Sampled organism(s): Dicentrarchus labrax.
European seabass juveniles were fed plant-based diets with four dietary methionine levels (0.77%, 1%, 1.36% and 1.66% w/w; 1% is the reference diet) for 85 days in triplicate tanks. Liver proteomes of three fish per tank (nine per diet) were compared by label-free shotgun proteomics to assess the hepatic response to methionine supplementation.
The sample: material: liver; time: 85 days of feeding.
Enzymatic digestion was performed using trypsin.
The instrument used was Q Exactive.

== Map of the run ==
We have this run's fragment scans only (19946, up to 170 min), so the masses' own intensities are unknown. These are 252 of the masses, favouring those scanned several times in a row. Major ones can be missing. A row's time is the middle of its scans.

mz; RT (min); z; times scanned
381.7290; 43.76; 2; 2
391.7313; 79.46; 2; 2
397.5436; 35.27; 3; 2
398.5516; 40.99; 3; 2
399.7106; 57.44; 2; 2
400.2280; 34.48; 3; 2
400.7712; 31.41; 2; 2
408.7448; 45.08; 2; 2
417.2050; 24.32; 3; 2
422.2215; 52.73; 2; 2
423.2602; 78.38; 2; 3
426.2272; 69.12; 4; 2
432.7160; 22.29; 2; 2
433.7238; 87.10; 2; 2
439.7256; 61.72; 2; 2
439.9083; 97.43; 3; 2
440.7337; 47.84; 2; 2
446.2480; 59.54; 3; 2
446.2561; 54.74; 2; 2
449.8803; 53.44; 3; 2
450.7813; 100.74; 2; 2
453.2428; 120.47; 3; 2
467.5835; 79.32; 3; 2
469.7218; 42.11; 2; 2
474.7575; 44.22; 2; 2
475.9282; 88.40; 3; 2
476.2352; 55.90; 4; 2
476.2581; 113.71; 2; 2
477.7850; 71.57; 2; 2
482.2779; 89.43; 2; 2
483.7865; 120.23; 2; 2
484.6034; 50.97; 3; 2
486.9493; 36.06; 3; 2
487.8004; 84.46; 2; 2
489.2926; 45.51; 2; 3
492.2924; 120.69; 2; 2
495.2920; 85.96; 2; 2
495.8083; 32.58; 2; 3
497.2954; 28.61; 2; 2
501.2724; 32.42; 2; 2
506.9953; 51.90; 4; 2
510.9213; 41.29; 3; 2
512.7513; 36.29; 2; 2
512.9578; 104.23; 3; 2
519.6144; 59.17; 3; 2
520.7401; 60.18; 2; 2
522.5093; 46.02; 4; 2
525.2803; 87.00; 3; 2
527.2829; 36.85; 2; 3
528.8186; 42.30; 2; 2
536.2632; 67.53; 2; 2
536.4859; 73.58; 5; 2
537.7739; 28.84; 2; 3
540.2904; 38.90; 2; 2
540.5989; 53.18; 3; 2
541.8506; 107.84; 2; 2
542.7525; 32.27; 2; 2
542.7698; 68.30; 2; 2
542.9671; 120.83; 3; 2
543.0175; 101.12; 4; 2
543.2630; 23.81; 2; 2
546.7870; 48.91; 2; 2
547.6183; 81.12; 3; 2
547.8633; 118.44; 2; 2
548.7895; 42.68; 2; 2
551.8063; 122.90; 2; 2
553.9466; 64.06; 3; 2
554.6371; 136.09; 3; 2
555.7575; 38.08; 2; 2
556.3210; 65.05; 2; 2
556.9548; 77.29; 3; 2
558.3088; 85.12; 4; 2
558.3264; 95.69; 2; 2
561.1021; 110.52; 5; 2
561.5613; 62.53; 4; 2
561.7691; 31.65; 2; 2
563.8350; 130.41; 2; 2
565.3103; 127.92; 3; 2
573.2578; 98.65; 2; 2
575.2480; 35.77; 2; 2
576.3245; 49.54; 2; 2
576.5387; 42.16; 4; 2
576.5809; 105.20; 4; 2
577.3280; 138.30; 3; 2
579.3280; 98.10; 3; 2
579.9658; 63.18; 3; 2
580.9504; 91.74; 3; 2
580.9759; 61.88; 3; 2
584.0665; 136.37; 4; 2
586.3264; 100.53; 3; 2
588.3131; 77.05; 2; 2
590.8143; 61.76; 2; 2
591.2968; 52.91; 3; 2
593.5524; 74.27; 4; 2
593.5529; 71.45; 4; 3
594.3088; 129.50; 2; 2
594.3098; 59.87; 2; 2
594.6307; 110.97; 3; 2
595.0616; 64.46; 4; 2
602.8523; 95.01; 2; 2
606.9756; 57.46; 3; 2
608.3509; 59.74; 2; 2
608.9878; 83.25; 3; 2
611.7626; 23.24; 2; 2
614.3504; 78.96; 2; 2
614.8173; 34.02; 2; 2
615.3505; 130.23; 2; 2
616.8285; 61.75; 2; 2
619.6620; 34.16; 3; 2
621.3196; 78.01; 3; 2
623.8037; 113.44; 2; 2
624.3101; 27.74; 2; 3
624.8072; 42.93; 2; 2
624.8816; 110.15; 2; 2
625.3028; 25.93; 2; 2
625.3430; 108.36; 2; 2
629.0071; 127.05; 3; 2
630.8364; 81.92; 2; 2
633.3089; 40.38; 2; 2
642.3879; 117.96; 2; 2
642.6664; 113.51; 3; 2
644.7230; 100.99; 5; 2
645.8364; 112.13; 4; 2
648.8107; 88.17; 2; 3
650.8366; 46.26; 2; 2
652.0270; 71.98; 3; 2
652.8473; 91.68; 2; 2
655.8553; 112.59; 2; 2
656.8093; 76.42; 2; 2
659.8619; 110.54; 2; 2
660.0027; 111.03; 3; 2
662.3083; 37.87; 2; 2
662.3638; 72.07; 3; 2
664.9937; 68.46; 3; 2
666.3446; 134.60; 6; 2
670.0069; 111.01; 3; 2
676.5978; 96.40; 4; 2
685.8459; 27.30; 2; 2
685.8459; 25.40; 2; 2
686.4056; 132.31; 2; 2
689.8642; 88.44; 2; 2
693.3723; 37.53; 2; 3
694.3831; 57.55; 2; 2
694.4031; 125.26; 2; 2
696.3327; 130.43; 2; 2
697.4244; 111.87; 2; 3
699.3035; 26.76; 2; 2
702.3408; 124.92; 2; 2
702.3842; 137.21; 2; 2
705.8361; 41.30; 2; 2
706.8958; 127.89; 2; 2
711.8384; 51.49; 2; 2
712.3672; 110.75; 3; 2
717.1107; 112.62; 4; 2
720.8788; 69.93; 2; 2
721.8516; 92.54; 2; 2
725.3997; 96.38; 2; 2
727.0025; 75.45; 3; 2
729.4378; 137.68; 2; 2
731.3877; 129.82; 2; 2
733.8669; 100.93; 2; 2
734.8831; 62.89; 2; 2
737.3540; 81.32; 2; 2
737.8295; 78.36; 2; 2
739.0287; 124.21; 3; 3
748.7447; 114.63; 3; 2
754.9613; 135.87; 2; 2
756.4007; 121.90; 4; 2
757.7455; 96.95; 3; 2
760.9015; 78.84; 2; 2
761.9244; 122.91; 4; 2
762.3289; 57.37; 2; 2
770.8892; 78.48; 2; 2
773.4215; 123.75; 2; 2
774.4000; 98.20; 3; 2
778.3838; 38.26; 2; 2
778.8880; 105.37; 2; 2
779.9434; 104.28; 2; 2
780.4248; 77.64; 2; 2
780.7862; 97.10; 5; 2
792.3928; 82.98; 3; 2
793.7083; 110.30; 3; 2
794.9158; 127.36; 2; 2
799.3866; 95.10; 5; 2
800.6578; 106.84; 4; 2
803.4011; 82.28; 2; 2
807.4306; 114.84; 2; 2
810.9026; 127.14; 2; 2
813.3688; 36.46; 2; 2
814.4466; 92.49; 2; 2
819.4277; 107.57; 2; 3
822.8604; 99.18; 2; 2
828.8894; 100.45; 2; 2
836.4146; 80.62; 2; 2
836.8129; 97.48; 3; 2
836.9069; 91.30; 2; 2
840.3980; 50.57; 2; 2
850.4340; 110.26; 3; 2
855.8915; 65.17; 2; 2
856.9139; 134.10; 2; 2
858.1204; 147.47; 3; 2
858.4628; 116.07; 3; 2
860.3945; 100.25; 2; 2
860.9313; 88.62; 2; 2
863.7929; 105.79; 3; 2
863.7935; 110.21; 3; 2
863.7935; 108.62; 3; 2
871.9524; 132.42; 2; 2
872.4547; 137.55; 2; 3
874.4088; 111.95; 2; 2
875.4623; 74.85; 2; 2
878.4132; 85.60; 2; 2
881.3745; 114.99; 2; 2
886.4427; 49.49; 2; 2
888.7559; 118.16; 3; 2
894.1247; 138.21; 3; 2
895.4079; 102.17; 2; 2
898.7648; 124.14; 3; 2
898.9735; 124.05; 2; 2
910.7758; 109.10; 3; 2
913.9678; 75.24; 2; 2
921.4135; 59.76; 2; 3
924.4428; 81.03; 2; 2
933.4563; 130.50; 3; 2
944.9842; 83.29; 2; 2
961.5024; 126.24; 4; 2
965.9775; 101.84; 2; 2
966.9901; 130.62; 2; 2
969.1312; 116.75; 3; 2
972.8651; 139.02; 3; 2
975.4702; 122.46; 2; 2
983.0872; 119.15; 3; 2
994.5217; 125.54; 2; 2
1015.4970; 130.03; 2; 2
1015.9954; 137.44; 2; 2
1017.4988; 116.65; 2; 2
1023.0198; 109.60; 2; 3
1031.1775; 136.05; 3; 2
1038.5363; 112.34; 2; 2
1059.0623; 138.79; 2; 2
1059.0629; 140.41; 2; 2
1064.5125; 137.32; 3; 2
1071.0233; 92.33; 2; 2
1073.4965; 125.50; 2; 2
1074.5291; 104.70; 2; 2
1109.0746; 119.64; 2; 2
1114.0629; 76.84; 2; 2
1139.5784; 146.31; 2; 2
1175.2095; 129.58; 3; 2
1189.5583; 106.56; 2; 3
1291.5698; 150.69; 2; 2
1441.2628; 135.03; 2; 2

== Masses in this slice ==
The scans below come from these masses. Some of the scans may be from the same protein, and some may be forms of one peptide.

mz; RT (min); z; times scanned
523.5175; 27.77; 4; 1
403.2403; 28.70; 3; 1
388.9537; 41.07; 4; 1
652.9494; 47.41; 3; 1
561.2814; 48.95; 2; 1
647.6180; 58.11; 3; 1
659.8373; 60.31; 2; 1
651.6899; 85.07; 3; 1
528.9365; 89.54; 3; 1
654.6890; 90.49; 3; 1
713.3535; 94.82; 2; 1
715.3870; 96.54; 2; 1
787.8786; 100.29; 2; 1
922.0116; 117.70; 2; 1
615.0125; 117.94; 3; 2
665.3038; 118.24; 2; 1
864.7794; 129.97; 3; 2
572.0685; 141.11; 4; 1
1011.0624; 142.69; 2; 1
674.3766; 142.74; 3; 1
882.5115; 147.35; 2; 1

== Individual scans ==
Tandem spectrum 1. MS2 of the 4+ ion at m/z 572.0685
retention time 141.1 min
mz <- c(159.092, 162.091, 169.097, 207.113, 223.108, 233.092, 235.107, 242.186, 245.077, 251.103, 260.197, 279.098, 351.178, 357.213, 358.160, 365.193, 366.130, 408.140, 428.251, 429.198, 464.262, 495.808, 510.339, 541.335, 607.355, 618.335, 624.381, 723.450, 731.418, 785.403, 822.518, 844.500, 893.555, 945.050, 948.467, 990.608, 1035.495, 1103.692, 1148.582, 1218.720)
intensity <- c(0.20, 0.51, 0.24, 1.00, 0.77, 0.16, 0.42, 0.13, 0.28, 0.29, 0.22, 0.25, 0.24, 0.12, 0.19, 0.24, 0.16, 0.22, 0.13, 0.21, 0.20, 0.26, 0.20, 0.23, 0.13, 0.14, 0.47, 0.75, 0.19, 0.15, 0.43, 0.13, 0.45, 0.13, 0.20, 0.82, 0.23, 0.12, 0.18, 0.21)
First choice: FSYDELALKDLPAVVNHILK
Confidence: 99%
Fragment assignments: 260.197 y2 +LK, 510.339 y4 +HI, 624.381 y5 +N, 723.450 y6 +V, 822.518 y7 +V, 893.555 y8 +A, 990.608 y9 +P, 495.808 y9^2, 1103.692 y10 +L, 1218.720 y11 +D, 235.107 b2 +FS, 242.186 y2-H2O, 607.355 y5-NH3, 207.113 a2, 169.097 int PA, 223.108 int SY-CO, 233.092 int SY-H2O, 245.077 int DE, 251.103 int SY, 279.098 int YD, 351.178 int VNH, 357.213 int LKD, 358.160 int DEL, 365.193 int NHI, 366.130 int SYD, 408.140 int YDE, 428.251 int ALKD, 429.198 int DELA, 464.262 int VNHI, 618.335 int PAVVNH

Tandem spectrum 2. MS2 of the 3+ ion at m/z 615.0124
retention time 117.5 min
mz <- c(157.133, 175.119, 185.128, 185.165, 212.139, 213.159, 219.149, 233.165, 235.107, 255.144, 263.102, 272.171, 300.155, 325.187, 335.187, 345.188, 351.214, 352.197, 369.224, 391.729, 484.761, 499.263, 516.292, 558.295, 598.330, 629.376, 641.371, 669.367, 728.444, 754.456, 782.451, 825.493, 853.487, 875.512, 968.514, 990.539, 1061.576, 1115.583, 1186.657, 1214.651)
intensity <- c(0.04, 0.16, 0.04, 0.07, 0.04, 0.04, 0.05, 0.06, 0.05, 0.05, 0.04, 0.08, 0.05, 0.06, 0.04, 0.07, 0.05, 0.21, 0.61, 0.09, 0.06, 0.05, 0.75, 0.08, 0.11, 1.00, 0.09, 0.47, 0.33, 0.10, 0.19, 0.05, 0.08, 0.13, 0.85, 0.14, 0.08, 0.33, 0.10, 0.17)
First choice: STRPGVAIADFVIFPPR
Confidence: 99%
Fragment assignments: 175.119 y1 +R, 272.171 y2 +P, 369.224 y3 +P, 516.292 y4 +F, 629.376 y5 +I, 728.444 y6 +V, 875.512 y7 +F, 990.539 y8 +D, 1061.576 y9 +A, 345.188 b3 +STR, 499.263 b5 +PG, 598.330 b6 +V, 669.367 b7 +A, 335.187 b7^2, 782.451 b8 +I, 391.729 b8^2, 853.487 b9 +A, 968.514 b10 +D, 484.761 b10^2, 1115.583 b11 +F, 558.295 b11^2, 1214.651 b12 +V, 255.144 y2-NH3, 351.214 y3-H2O, 352.197 y3-NH3, 641.371 a7, 754.456 a8, 825.493 a9, 1186.657 a12, 157.133 int AI-CO, 185.128 int AI, 185.165 int VI-CO, 213.159 int VI, 235.107 int DF-CO, 263.102 int DF, 300.155 int IAD, 325.187 int PGVA

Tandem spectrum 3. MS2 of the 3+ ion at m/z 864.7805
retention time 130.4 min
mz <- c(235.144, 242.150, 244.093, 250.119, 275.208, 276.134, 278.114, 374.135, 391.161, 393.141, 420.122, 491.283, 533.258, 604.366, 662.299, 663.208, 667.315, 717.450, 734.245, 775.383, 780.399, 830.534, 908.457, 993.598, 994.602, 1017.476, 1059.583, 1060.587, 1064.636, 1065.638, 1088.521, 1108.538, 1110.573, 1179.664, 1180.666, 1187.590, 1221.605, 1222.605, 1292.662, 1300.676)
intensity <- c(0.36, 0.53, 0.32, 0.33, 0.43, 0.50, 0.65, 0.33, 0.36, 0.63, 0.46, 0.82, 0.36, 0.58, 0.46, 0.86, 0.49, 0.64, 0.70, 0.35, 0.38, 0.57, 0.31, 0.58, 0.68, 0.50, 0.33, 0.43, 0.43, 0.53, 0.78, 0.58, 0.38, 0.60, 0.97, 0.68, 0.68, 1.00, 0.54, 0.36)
First choice: AHTASAQLQAELAIVANQIEEQEK
Confidence: 99%
Fragment assignments: 533.258 y4, 662.299 y5 +E, 775.383 y6 +I, 1017.476 y8 +NQ, 1088.521 y9 +A, 1187.590 y10 +V, 1300.676 y11 +I, 667.315 b7, 780.399 b8 +L, 908.457 b9 +Q, 1108.538 b11 +AE, 1292.662 b13 +LA

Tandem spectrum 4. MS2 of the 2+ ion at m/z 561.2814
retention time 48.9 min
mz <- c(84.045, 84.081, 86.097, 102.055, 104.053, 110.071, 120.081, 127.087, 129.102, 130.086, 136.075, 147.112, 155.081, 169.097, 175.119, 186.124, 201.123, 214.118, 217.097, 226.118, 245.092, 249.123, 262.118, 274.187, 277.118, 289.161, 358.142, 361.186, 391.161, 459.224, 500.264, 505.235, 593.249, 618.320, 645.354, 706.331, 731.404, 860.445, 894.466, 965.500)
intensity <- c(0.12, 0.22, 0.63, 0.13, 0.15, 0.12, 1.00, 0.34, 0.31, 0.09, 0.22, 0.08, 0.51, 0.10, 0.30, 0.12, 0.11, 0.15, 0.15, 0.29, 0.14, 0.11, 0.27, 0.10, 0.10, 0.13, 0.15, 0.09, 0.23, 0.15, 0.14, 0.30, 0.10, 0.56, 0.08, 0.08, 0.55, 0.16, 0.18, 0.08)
First choice: FNEILSENR
Confidence: 99%
Fragment assignments: 175.119 y1 +R, 289.161 y2 +N, 505.235 y4 +SE, 618.320 y5 +L, 731.404 y6 +I, 860.445 y7 +E, 262.118 b2 +FN, 391.161 b3 +E, 245.092 b2-NH3, 201.123 int LS, 84.045 imm. E-H2O, 86.097 imm. L/I, 102.055 imm. E, 120.081 imm. F

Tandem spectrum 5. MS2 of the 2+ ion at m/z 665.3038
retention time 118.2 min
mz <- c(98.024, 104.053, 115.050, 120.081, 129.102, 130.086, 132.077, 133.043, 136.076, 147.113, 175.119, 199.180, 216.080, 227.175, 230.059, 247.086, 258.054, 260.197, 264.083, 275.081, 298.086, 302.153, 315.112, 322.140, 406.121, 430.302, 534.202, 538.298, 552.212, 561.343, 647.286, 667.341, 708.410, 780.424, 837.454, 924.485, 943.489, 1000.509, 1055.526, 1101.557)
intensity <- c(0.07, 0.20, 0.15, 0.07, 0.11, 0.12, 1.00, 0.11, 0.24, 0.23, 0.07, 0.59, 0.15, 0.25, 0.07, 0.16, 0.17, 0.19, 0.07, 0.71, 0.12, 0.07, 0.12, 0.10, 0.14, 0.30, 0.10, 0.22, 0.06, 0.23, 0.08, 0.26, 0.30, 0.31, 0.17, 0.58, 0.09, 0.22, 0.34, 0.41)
First choice: NC[+57.0215]MSEFMGLIK
Confidence: 99%
Fragment assignments: 147.113 y1 +K, 260.197 y2 +I, 430.302 y4 +GL, 561.343 y5 +M, 708.410 y6 +F, 837.454 y7 +E, 924.485 y8 +S, 1055.526 y9 +M, 275.081 b2 +NC[+57.0215], 406.121 b3 +M, 129.102 y1-H2O, 130.086 y1-NH3, 258.054 b2-NH3, 247.086 a2, 199.180 int LI-CO, 227.175 int LI, 302.153 int MGL, 104.053 imm. M, 120.081 imm. F, 133.043 imm. C(cam)

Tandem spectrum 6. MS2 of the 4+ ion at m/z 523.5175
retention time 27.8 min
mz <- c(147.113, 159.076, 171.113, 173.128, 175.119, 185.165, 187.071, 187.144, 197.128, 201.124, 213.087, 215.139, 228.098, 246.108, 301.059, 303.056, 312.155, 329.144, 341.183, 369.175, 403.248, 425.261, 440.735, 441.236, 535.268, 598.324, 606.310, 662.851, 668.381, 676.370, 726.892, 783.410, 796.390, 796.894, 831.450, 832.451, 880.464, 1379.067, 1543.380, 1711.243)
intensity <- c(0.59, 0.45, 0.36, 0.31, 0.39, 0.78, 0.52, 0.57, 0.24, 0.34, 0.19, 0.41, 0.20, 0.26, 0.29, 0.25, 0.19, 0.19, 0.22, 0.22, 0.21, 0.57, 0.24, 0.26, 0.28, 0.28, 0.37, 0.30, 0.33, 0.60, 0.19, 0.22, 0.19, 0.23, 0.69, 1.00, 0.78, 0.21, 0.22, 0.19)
First choice: LGETVTSHGSIEPDKDHIR
Confidence: 90%
Fragment assignments: 175.119 y1 +R, 425.261 y3 +HI, 668.381 y5 +KD, 783.410 y6 +D, 880.464 y7 +P, 440.735 y7^2, 796.390 y14^2, 171.113 b2 +LG, 341.183 int PDK, 441.236 y7^2 M+1, 796.894 y14^2 M+1

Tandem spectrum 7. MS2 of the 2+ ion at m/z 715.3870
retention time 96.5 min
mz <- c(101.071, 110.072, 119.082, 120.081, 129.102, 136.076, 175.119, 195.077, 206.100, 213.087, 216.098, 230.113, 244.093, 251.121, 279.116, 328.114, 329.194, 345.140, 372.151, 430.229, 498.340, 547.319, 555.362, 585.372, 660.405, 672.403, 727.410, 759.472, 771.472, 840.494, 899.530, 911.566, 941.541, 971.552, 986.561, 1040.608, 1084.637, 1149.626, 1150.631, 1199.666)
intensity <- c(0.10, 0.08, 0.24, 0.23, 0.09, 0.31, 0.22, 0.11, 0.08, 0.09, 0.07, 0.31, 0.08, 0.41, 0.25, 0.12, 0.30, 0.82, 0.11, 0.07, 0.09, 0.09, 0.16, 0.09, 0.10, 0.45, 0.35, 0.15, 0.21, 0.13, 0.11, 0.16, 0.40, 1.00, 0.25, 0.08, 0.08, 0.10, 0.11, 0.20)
First choice: TSNSVTIGDLLPGR
Confidence: 99%
Fragment assignments: 175.119 y1 +R, 329.194 y3 +PG, 555.362 y5 +LL, 727.410 y7 +GD, 840.494 y8 +I, 941.541 y9 +T, 1040.608 y10 +V, 372.151 b4-H2O
Likely co-fragmented peptide: TQDLPDVIVSVSR, 2+, precursor 714.89. Ions: 230.113 b2, 345.140 b3, 547.319 y5, 660.405 y6, 759.472 y7, 971.552 y9, 1084.637 y10, 1199.666 y11

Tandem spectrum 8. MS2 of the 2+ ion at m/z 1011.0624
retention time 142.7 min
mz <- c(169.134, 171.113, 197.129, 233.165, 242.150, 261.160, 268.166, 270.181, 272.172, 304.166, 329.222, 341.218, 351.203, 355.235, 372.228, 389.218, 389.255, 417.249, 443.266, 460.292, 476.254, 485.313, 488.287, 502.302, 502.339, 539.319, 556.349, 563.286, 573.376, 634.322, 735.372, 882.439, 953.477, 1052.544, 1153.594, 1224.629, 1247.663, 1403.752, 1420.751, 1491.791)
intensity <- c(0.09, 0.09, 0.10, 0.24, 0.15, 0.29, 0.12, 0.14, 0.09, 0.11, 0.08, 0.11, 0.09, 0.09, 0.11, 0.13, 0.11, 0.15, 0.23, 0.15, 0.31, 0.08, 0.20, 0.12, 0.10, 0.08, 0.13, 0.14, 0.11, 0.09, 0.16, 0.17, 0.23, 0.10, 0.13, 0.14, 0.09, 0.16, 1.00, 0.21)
First choice: LFVGLAPVATVAFTASPMTK
Confidence: 99%
Fragment assignments: 476.254 y4, 563.286 y5 +S, 634.322 y6 +A, 735.372 y7 +T, 882.439 y8 +F, 953.477 y9 +A, 1052.544 y10 +V, 1153.594 y11 +T, 1224.629 y12 +A, 1420.751 y14 +PV, 1491.791 y15 +A, 261.160 b2 +LF, 417.249 b4 +VG, 233.165 a2, 389.255 a4, 169.134 int PV-CO, 171.113 int GL, 197.129 int PV, 242.150 int GLA, 268.166 int APV, 270.181 int VGL, 304.166 int FVG, 341.218 int VGLA, 539.319 int PVATVA

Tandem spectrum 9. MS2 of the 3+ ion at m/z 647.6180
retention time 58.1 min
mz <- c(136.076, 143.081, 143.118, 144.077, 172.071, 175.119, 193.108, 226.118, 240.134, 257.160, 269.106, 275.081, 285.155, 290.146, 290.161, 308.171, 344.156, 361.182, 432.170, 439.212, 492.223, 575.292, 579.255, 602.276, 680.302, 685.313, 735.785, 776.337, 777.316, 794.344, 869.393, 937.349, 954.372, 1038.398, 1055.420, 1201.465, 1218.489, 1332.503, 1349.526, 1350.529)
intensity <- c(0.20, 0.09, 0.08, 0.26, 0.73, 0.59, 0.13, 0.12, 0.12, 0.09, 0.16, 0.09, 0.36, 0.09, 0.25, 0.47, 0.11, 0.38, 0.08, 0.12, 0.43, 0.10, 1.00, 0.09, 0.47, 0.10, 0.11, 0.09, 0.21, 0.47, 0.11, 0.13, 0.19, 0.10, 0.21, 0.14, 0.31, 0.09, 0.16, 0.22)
First choice: NGIGIHMYTC[+57.0215]NTSMADR
Confidence: 99%
Fragment assignments: 175.119 y1 +R, 290.146 y2 +D, 361.182 y3 +A, 492.223 y4 +M, 579.255 y5 +S, 680.302 y6 +T, 794.344 y7 +N, 954.372 y8 +C[+57.0215], 1055.420 y9 +T, 1218.489 y10 +Y, 1349.526 y11 +M, 172.071 b2 +NG, 285.155 b3 +I, 344.156 y3-NH3, 776.337 y7-H2O, 777.316 y7-NH3, 937.349 y8-NH3, 1038.398 y9-NH3, 1201.465 y10-NH3, 1332.503 y11-NH3, 575.292 b6-NH3, 869.393 b8-NH3, 144.077 a2, 257.160 a3, 269.106 int HM, 275.081 int C[+57.0215]N, 308.171 int GIH, 432.170 int HMY, 439.212 int GIHM, 136.076 imm. Y, 1350.529 y11 M+1

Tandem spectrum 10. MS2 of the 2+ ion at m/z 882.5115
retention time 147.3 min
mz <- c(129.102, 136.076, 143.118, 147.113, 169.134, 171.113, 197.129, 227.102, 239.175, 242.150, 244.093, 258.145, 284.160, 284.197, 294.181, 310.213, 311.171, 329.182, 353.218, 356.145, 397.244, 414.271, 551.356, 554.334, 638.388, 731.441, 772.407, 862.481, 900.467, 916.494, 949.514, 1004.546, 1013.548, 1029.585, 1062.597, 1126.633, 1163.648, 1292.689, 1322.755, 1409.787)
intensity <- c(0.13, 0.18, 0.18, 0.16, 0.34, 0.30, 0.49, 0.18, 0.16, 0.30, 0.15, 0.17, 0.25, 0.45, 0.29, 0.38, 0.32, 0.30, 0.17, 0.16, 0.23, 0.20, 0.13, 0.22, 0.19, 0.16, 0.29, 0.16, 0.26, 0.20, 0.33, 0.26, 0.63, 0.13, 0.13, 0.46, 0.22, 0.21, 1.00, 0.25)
First choice: LGLASPVILQSMFIFK
Confidence: 99%
Fragment assignments: 147.113 y1 +K, 294.181 y2 +F, 554.334 y4 +FI, 772.407 y6 +SM, 900.467 y7 +Q, 1013.548 y8 +L, 1126.633 y9 +I, 1322.755 y11 +PV, 1409.787 y12 +S, 171.113 b2 +LG, 284.197 b3 +L, 638.388 b7, 129.102 y1-H2O, 143.118 a2, 169.134 int PV-CO, 197.129 int PV, 242.150 int LQ, 284.160 int SPV, 310.213 int PVI, 311.171 int LQS-H2O, 329.182 int LQS, 397.244 int SPVI, 551.356 int PVILQ

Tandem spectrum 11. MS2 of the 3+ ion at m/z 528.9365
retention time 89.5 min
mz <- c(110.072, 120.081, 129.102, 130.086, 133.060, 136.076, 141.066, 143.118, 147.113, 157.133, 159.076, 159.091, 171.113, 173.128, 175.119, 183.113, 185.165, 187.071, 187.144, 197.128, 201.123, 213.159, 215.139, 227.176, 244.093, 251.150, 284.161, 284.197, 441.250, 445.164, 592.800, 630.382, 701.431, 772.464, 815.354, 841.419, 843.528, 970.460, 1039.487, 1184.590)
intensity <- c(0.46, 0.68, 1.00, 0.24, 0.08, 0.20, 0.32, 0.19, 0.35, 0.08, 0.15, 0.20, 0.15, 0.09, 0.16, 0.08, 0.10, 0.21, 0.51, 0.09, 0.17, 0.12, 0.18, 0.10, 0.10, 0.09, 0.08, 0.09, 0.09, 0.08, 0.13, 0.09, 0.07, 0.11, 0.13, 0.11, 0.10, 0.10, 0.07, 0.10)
First choice: ADTLTLEERDFFK
Confidence: 99%
Fragment assignments: 147.113 y1 +K, 441.250 y3 +FF, 841.419 y6 +ERD, 970.460 y7 +E, 1184.590 y9 +TL, 592.800 y9^2, 187.071 b2 +AD, 129.102 y1-H2O, 130.086 y1-NH3, 159.076 a2, 120.081 imm. F

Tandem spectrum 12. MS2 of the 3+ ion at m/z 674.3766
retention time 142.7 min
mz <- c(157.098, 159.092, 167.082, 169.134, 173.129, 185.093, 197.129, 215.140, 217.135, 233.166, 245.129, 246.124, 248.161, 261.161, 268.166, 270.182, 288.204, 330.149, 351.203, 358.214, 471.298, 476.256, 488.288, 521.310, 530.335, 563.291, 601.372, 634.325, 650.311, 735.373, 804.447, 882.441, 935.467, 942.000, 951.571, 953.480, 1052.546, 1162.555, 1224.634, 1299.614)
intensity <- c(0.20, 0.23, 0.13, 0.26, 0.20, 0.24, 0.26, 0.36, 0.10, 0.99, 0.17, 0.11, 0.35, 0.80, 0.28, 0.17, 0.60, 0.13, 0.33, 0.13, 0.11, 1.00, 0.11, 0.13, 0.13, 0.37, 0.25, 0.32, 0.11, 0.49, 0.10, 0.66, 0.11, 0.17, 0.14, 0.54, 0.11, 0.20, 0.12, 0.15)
The same neutral mass as scan 8, in a different charge state and at about the same time. Shared peaks include scan 8's y4, y5, y6, y7, y8, y9, y10 and y12.
First choice: LFVGLAPVATVAFTASPMTK
Confidence: 99%
Fragment assignments: 248.161 y2 +TK, 476.256 y4 +PM, 563.291 y5 +S, 634.325 y6 +A, 735.373 y7 +T, 882.441 y8 +F, 953.480 y9 +A, 1052.546 y10 +V, 1224.634 y12 +AT, 261.161 b2 +LF, 530.335 b5 +VGL, 601.372 b6 +A, 935.467 y9-H2O, 951.571 b10-H2O, 233.166 a2, 157.098 int VG, 167.082 int SP-H2O, 169.134 int PV-CO, 185.093 int SP, 197.129 int PV, 268.166 int APV, 270.182 int VGL, 330.149 int PMT

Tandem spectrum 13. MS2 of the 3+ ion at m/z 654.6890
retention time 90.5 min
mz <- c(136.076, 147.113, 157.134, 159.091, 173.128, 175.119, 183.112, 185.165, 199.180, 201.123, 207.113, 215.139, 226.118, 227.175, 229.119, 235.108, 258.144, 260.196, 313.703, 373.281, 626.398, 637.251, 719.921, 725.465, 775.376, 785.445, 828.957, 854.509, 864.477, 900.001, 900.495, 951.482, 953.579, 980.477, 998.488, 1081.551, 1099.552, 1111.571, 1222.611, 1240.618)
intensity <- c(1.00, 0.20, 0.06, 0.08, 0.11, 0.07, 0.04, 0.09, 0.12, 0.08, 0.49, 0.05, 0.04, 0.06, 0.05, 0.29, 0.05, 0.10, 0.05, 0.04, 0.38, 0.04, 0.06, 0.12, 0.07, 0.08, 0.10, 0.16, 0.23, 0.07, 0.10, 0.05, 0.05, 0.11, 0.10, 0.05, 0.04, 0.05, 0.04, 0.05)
First choice: YAASMESLRPQVQQLLK
Confidence: 99%
Fragment assignments: 147.113 y1 +K, 260.196 y2 +L, 373.281 y3 +L, 953.579 y8, 719.921 y12^2, 785.445 y13^2 +M, 828.957 y14^2 +S, 864.477 y15^2 +A, 900.001 y16^2 +A, 235.108 b2 +YA, 207.113 a2, 173.128 int SL-CO, 183.112 int SL-H2O, 199.180 int LL-CO, 201.123 int SL, 226.118 int PQ, 227.175 int LL, 136.076 imm. Y, 900.495 y16^2 M+1

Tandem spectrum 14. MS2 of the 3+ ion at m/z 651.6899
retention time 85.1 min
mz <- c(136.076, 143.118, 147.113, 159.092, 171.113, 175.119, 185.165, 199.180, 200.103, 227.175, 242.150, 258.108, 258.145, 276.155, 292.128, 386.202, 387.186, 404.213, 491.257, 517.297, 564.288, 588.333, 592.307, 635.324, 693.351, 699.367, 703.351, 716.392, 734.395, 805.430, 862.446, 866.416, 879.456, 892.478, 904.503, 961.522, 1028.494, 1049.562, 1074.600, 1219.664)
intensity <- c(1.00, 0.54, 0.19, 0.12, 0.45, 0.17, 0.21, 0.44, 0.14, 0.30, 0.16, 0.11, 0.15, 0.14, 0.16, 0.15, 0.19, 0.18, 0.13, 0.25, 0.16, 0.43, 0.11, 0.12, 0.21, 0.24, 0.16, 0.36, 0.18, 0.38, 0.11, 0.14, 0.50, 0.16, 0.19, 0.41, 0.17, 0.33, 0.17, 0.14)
First choice: VAAQVGHAAVGLYQALQEK
Confidence: 99%
Fragment assignments: 147.113 y1 +K, 276.155 y2 +E, 404.213 y3 +Q, 517.297 y4 +L, 588.333 y5 +A, 716.392 y6 +Q, 879.456 y7 +Y, 1049.562 y9 +GL, 1219.664 y11 +AV, 171.113 b2 +VA, 242.150 b3 +A, 734.395 b8, 805.430 b9 +A, 904.503 b10 +V, 961.522 b11 +G, 1074.600 b12 +L, 258.145 y2-H2O, 386.202 y3-H2O, 387.186 y3-NH3, 699.367 y6-NH3, 143.118 a2, 200.103 int AQ, 258.108 int QE, 292.128 int YQ, 136.076 imm. Y

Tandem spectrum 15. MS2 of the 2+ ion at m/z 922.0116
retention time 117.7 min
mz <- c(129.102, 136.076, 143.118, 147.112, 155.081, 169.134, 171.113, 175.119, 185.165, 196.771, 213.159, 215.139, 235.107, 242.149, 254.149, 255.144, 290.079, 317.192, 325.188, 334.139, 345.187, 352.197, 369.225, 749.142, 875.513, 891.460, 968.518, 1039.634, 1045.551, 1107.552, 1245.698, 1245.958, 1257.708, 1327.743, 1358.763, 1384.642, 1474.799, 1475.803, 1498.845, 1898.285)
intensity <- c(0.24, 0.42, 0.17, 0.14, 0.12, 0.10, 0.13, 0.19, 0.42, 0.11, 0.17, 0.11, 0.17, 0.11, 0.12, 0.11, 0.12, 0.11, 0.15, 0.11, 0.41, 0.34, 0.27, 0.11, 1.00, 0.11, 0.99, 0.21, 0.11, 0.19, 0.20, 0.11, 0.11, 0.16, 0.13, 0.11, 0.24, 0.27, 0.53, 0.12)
The same neutral mass as scan 2, at another charge and at about the same time. The peaks in common include scan 2's b3, b10, y1, y3 and y7.
First choice: STRPGVAIADFVIFPPR
Confidence: 90%
Fragment assignments: 175.119 y1 +R, 369.225 y3 +PP, 875.513 y7, 1245.698 y11, 1498.845 y14 +PGV, 345.187 b3 +STR, 968.518 b10, 1327.743 b13 +FVI, 1474.799 b14 +F, 255.144 y2-NH3, 352.197 y3-NH3, 317.192 a3, 143.118 int VA-CO, 155.081 int PG, 171.113 int VA, 185.165 int VI-CO, 213.159 int VI, 254.149 int PGV, 325.188 int PGVA, 334.139 int ADF, 1475.803 b14 M+1

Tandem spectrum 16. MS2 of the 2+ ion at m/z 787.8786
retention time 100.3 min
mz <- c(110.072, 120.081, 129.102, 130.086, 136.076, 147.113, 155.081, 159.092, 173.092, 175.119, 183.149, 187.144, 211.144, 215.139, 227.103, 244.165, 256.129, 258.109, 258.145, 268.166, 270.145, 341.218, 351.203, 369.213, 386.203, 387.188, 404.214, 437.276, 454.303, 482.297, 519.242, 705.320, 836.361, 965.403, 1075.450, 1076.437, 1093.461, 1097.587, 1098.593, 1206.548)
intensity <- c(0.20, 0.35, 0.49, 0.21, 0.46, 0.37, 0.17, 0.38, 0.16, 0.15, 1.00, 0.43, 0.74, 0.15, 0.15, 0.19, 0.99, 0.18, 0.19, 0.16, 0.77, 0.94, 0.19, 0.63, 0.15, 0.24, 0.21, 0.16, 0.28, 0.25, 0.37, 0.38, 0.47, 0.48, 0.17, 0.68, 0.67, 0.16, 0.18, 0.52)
First choice: TGPLIQEMWDQEK
Confidence: 99%
Fragment assignments: 147.113 y1 +K, 404.214 y3 +QE, 519.242 y4 +D, 705.320 y5 +W, 836.361 y6 +M, 965.403 y7 +E, 1093.461 y8 +Q, 1206.548 y9 +I, 256.129 b3 +TGP, 369.213 b4 +L, 482.297 b5 +I, 129.102 y1-H2O, 130.086 y1-NH3, 258.145 y2-H2O, 386.203 y3-H2O, 387.188 y3-NH3, 1075.450 y8-H2O, 1076.437 y8-NH3, 351.203 b4-H2O, 341.218 a4, 454.303 a5, 155.081 int GP, 183.149 int PL-CO, 211.144 int PL, 258.109 int QE, 268.166 int GPL, 159.092 imm. W

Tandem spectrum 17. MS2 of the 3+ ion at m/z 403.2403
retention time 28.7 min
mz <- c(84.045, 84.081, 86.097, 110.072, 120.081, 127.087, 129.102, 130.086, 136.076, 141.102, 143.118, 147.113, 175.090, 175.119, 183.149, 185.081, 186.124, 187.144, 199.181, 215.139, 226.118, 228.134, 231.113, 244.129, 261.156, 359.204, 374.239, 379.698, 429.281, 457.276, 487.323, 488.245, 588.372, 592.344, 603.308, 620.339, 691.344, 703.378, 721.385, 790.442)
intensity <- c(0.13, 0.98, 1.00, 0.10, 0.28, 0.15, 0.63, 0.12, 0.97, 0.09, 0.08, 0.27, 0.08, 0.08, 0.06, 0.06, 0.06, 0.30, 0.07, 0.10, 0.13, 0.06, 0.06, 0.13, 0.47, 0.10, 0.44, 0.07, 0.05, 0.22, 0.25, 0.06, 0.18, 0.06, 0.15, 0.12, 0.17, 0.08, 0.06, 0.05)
First choice: KVATGYTIINK
Confidence: 99%
Fragment assignments: 147.113 y1 +K, 261.156 y2 +N, 374.239 y3 +I, 487.323 y4 +I, 588.372 y5 +T, 457.276 b5, 620.339 b6 +Y, 721.385 b7 +T, 129.102 y1-H2O, 130.086 y1-NH3, 244.129 y2-NH3, 790.442 y7-H2O, 141.102 b3-H2O^2, 603.308 b6-NH3, 703.378 b7-H2O, 429.281 a5, 592.344 a6, 187.144 int TI-CO, 215.139 int TI, 228.134 int IN, 84.081 imm. K-NH3, 86.097 imm. L/I, 136.076 imm. Y

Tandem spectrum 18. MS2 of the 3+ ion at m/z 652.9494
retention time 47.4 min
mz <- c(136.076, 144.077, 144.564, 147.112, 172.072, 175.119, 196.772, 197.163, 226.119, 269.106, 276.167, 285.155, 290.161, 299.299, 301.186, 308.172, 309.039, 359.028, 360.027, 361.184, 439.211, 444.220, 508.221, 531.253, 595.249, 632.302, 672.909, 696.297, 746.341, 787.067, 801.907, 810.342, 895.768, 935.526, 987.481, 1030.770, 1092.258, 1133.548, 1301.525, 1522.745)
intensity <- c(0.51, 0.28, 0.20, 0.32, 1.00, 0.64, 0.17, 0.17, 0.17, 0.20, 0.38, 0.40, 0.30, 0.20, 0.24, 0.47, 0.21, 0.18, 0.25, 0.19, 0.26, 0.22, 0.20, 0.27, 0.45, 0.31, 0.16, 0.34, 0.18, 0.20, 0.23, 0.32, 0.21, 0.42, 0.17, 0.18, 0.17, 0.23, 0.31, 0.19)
Relative to scan 9, the neutral mass is about 15.99 Da heavier. Recurring here: scan 9's b2, b3, y1 and y3. Moved by the same mass: that scan's y4 to 508.221, y5 to 595.249, y6 to 696.297, y7 to 810.342.
First choice: NGIGIHMYTC[+57.0215]NTSM[+15.9949]ADR
Confidence: 99%
Fragment assignments: 175.119 y1 +R, 361.184 y3 +AD, 508.221 y4 +M[+15.9949], 595.249 y5 +S, 696.297 y6 +T, 810.342 y7 +N, 172.072 b2 +NG, 285.155 b3 +I, 987.481 b9, 444.220 y4-CH4SO, 531.253 y5-CH4SO, 632.302 y6-CH4SO, 746.341 y7-CH4SO, 1301.525 y11-CH4SO, 144.077 a2, 308.172 int GIH, 439.211 int GIHM, 136.076 imm. Y

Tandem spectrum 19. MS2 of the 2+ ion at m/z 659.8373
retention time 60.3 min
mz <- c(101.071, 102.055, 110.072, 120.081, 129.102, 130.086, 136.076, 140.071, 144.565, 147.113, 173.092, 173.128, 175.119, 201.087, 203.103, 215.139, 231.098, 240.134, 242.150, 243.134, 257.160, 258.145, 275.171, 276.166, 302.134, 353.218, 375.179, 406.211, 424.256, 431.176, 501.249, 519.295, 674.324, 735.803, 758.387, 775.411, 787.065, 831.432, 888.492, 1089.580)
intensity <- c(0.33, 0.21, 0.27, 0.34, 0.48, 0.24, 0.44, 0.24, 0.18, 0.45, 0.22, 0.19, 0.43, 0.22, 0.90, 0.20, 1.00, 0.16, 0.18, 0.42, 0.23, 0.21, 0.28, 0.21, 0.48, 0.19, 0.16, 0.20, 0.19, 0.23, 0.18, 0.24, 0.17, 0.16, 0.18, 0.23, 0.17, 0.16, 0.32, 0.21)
First choice: TEAEIQQMIQK
Confidence: 98%
Fragment assignments: 147.113 y1 +K, 275.171 y2 +Q, 519.295 y4 +MI, 775.411 y6 +QQ, 888.492 y7 +I, 231.098 b2 +TE, 302.134 b3 +A, 431.176 b4 +E, 129.102 y1-H2O, 130.086 y1-NH3, 257.160 y2-H2O, 258.145 y2-NH3, 758.387 y6-NH3, 203.103 a2, 173.092 int EA-CO, 201.087 int EA, 215.139 int EI-CO, 242.150 int IQ, 243.134 int EI, 501.249 int IQQM, 101.071 imm. Q, 102.055 imm. E

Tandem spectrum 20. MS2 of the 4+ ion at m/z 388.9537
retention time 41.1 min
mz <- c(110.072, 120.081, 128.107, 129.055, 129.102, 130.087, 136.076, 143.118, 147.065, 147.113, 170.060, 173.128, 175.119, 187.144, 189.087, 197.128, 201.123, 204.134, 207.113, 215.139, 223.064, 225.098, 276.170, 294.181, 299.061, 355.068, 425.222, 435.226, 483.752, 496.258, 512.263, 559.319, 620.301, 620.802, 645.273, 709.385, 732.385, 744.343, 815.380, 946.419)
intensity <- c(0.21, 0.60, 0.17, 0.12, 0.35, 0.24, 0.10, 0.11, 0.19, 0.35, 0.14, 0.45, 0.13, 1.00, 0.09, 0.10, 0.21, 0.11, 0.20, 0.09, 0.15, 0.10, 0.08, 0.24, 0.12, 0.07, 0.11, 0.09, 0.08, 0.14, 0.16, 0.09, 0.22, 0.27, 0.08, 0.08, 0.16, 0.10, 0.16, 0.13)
First choice: VTLSEGPHHVAMFK
Confidence: 99%
Fragment assignments: 147.113 y1 +K, 294.181 y2 +F, 425.222 y3 +M, 496.258 y4 +A, 732.385 y6 +HV, 435.226 y7^2 +H, 483.752 y8^2 +P, 512.263 y9^2 +G, 620.301 y11^2 +SE, 201.123 b2 +VT, 129.102 y1-H2O, 130.087 y1-NH3, 276.170 y2-H2O, 173.128 a2, 187.144 int TL-CO, 197.128 int TL-H2O, 215.139 int TL, 110.072 imm. H, 120.081 imm. F, 620.802 y11^2 M+1

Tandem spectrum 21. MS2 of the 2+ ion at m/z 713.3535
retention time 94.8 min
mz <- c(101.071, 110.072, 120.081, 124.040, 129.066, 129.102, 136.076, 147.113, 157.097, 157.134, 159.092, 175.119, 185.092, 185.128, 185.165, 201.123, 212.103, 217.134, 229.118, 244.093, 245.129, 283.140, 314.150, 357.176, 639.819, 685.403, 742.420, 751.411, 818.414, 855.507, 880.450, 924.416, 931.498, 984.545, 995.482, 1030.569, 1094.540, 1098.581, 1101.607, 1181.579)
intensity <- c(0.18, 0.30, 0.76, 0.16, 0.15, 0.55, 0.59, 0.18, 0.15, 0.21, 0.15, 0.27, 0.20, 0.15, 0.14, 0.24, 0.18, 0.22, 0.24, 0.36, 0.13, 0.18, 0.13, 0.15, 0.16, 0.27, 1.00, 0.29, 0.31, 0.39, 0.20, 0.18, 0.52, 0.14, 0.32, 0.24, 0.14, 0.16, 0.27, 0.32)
First choice: FPSVDESATFIGR
Confidence: 99%
Fragment assignments: 175.119 y1 +R, 751.411 y7, 880.450 y8 +E, 995.482 y9 +D, 1094.540 y10 +V, 1181.579 y11 +S, 639.819 y12^2 +P, 245.129 b2 +FP, 314.150 b3-H2O, 217.134 a2, 120.081 imm. F

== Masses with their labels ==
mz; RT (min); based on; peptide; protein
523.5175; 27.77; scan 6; LGETVTSHGSIEPDKDHIR; nmt1a
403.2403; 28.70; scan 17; KVATGYTIINK; HGD
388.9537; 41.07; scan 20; VTLSEGPHHVAMFK; opa1
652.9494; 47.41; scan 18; NGIGIHMYTC[+57.0215]NTSM[+15.9949]ADR; HGD
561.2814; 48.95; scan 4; FNEILSENR; COQ7
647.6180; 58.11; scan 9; NGIGIHMYTC[+57.0215]NTSMADR; HGD
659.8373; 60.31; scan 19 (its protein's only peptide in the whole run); TEAEIQQMIQK; Uncharacterized protein (A0A8C4DJU5) (rests on one peptide)
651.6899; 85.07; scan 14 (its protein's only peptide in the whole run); VAAQVGHAAVGLYQALQEK; peptidyl-tRNA hydrolase (A0A8P4KPI3) (rests on one peptide)
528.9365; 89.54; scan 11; ADTLTLEERDFFK; Septin-type G domain-containing protein (A0A8C4DDS4)
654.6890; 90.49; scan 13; YAASMESLRPQVQQLLK; washc5
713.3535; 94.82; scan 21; FPSVDESATFIGR; washc5
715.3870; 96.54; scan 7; TSNSVTIGDLLPGR; fn1b
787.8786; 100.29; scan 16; TGPLIQEMWDQEK; COQ7
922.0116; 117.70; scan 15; STRPGVAIADFVIFPPR; HGD
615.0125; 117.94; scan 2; STRPGVAIADFVIFPPR; HGD
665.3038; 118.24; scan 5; NC[+57.0215]MSEFMGLIK; HGD
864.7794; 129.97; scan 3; AHTASAQLQAELAIVANQIEEQEK; sec23ip
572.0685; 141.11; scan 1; FSYDELALKDLPAVVNHILK; lipf
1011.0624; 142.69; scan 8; LFVGLAPVATVAFTASPMTK; lipf
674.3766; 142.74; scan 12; LFVGLAPVATVAFTASPMTK; lipf
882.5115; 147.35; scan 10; LGLASPVILQSMFIFK; Phytanoyl-CoA dioxygenase domain-containing protein 1 (A0A8C4IE18)

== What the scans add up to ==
- Scans 1, 8 and 12: 2 peptides of Lipase (lipf, A0A8P4GRT7). These scans cover residues 152-171 and 206-225 of its 407 residues.
- Scans 2, 5, 9, 15, 17 and 18: 4 peptides of Homogentisate 1,2-dioxygenase (HGD, E6ZIJ5). These scans cover residues 129-145, 238-248, 305-321 and 337-347 of its 443 residues.
- Scans 4 and 16: 2 peptides of 5-demethoxyubiquinone hydroxylase, mitochondrial (COQ7, A0A8C4HZ13). These scans cover residues 85-97 and 103-111 of its 223 residues.
- Scans 13 and 21: 2 peptides of WASH complex subunit 5 (washc5, A0A8C4I8G4). These scans cover residues 330-346 and 811-823 of its 1159 residues.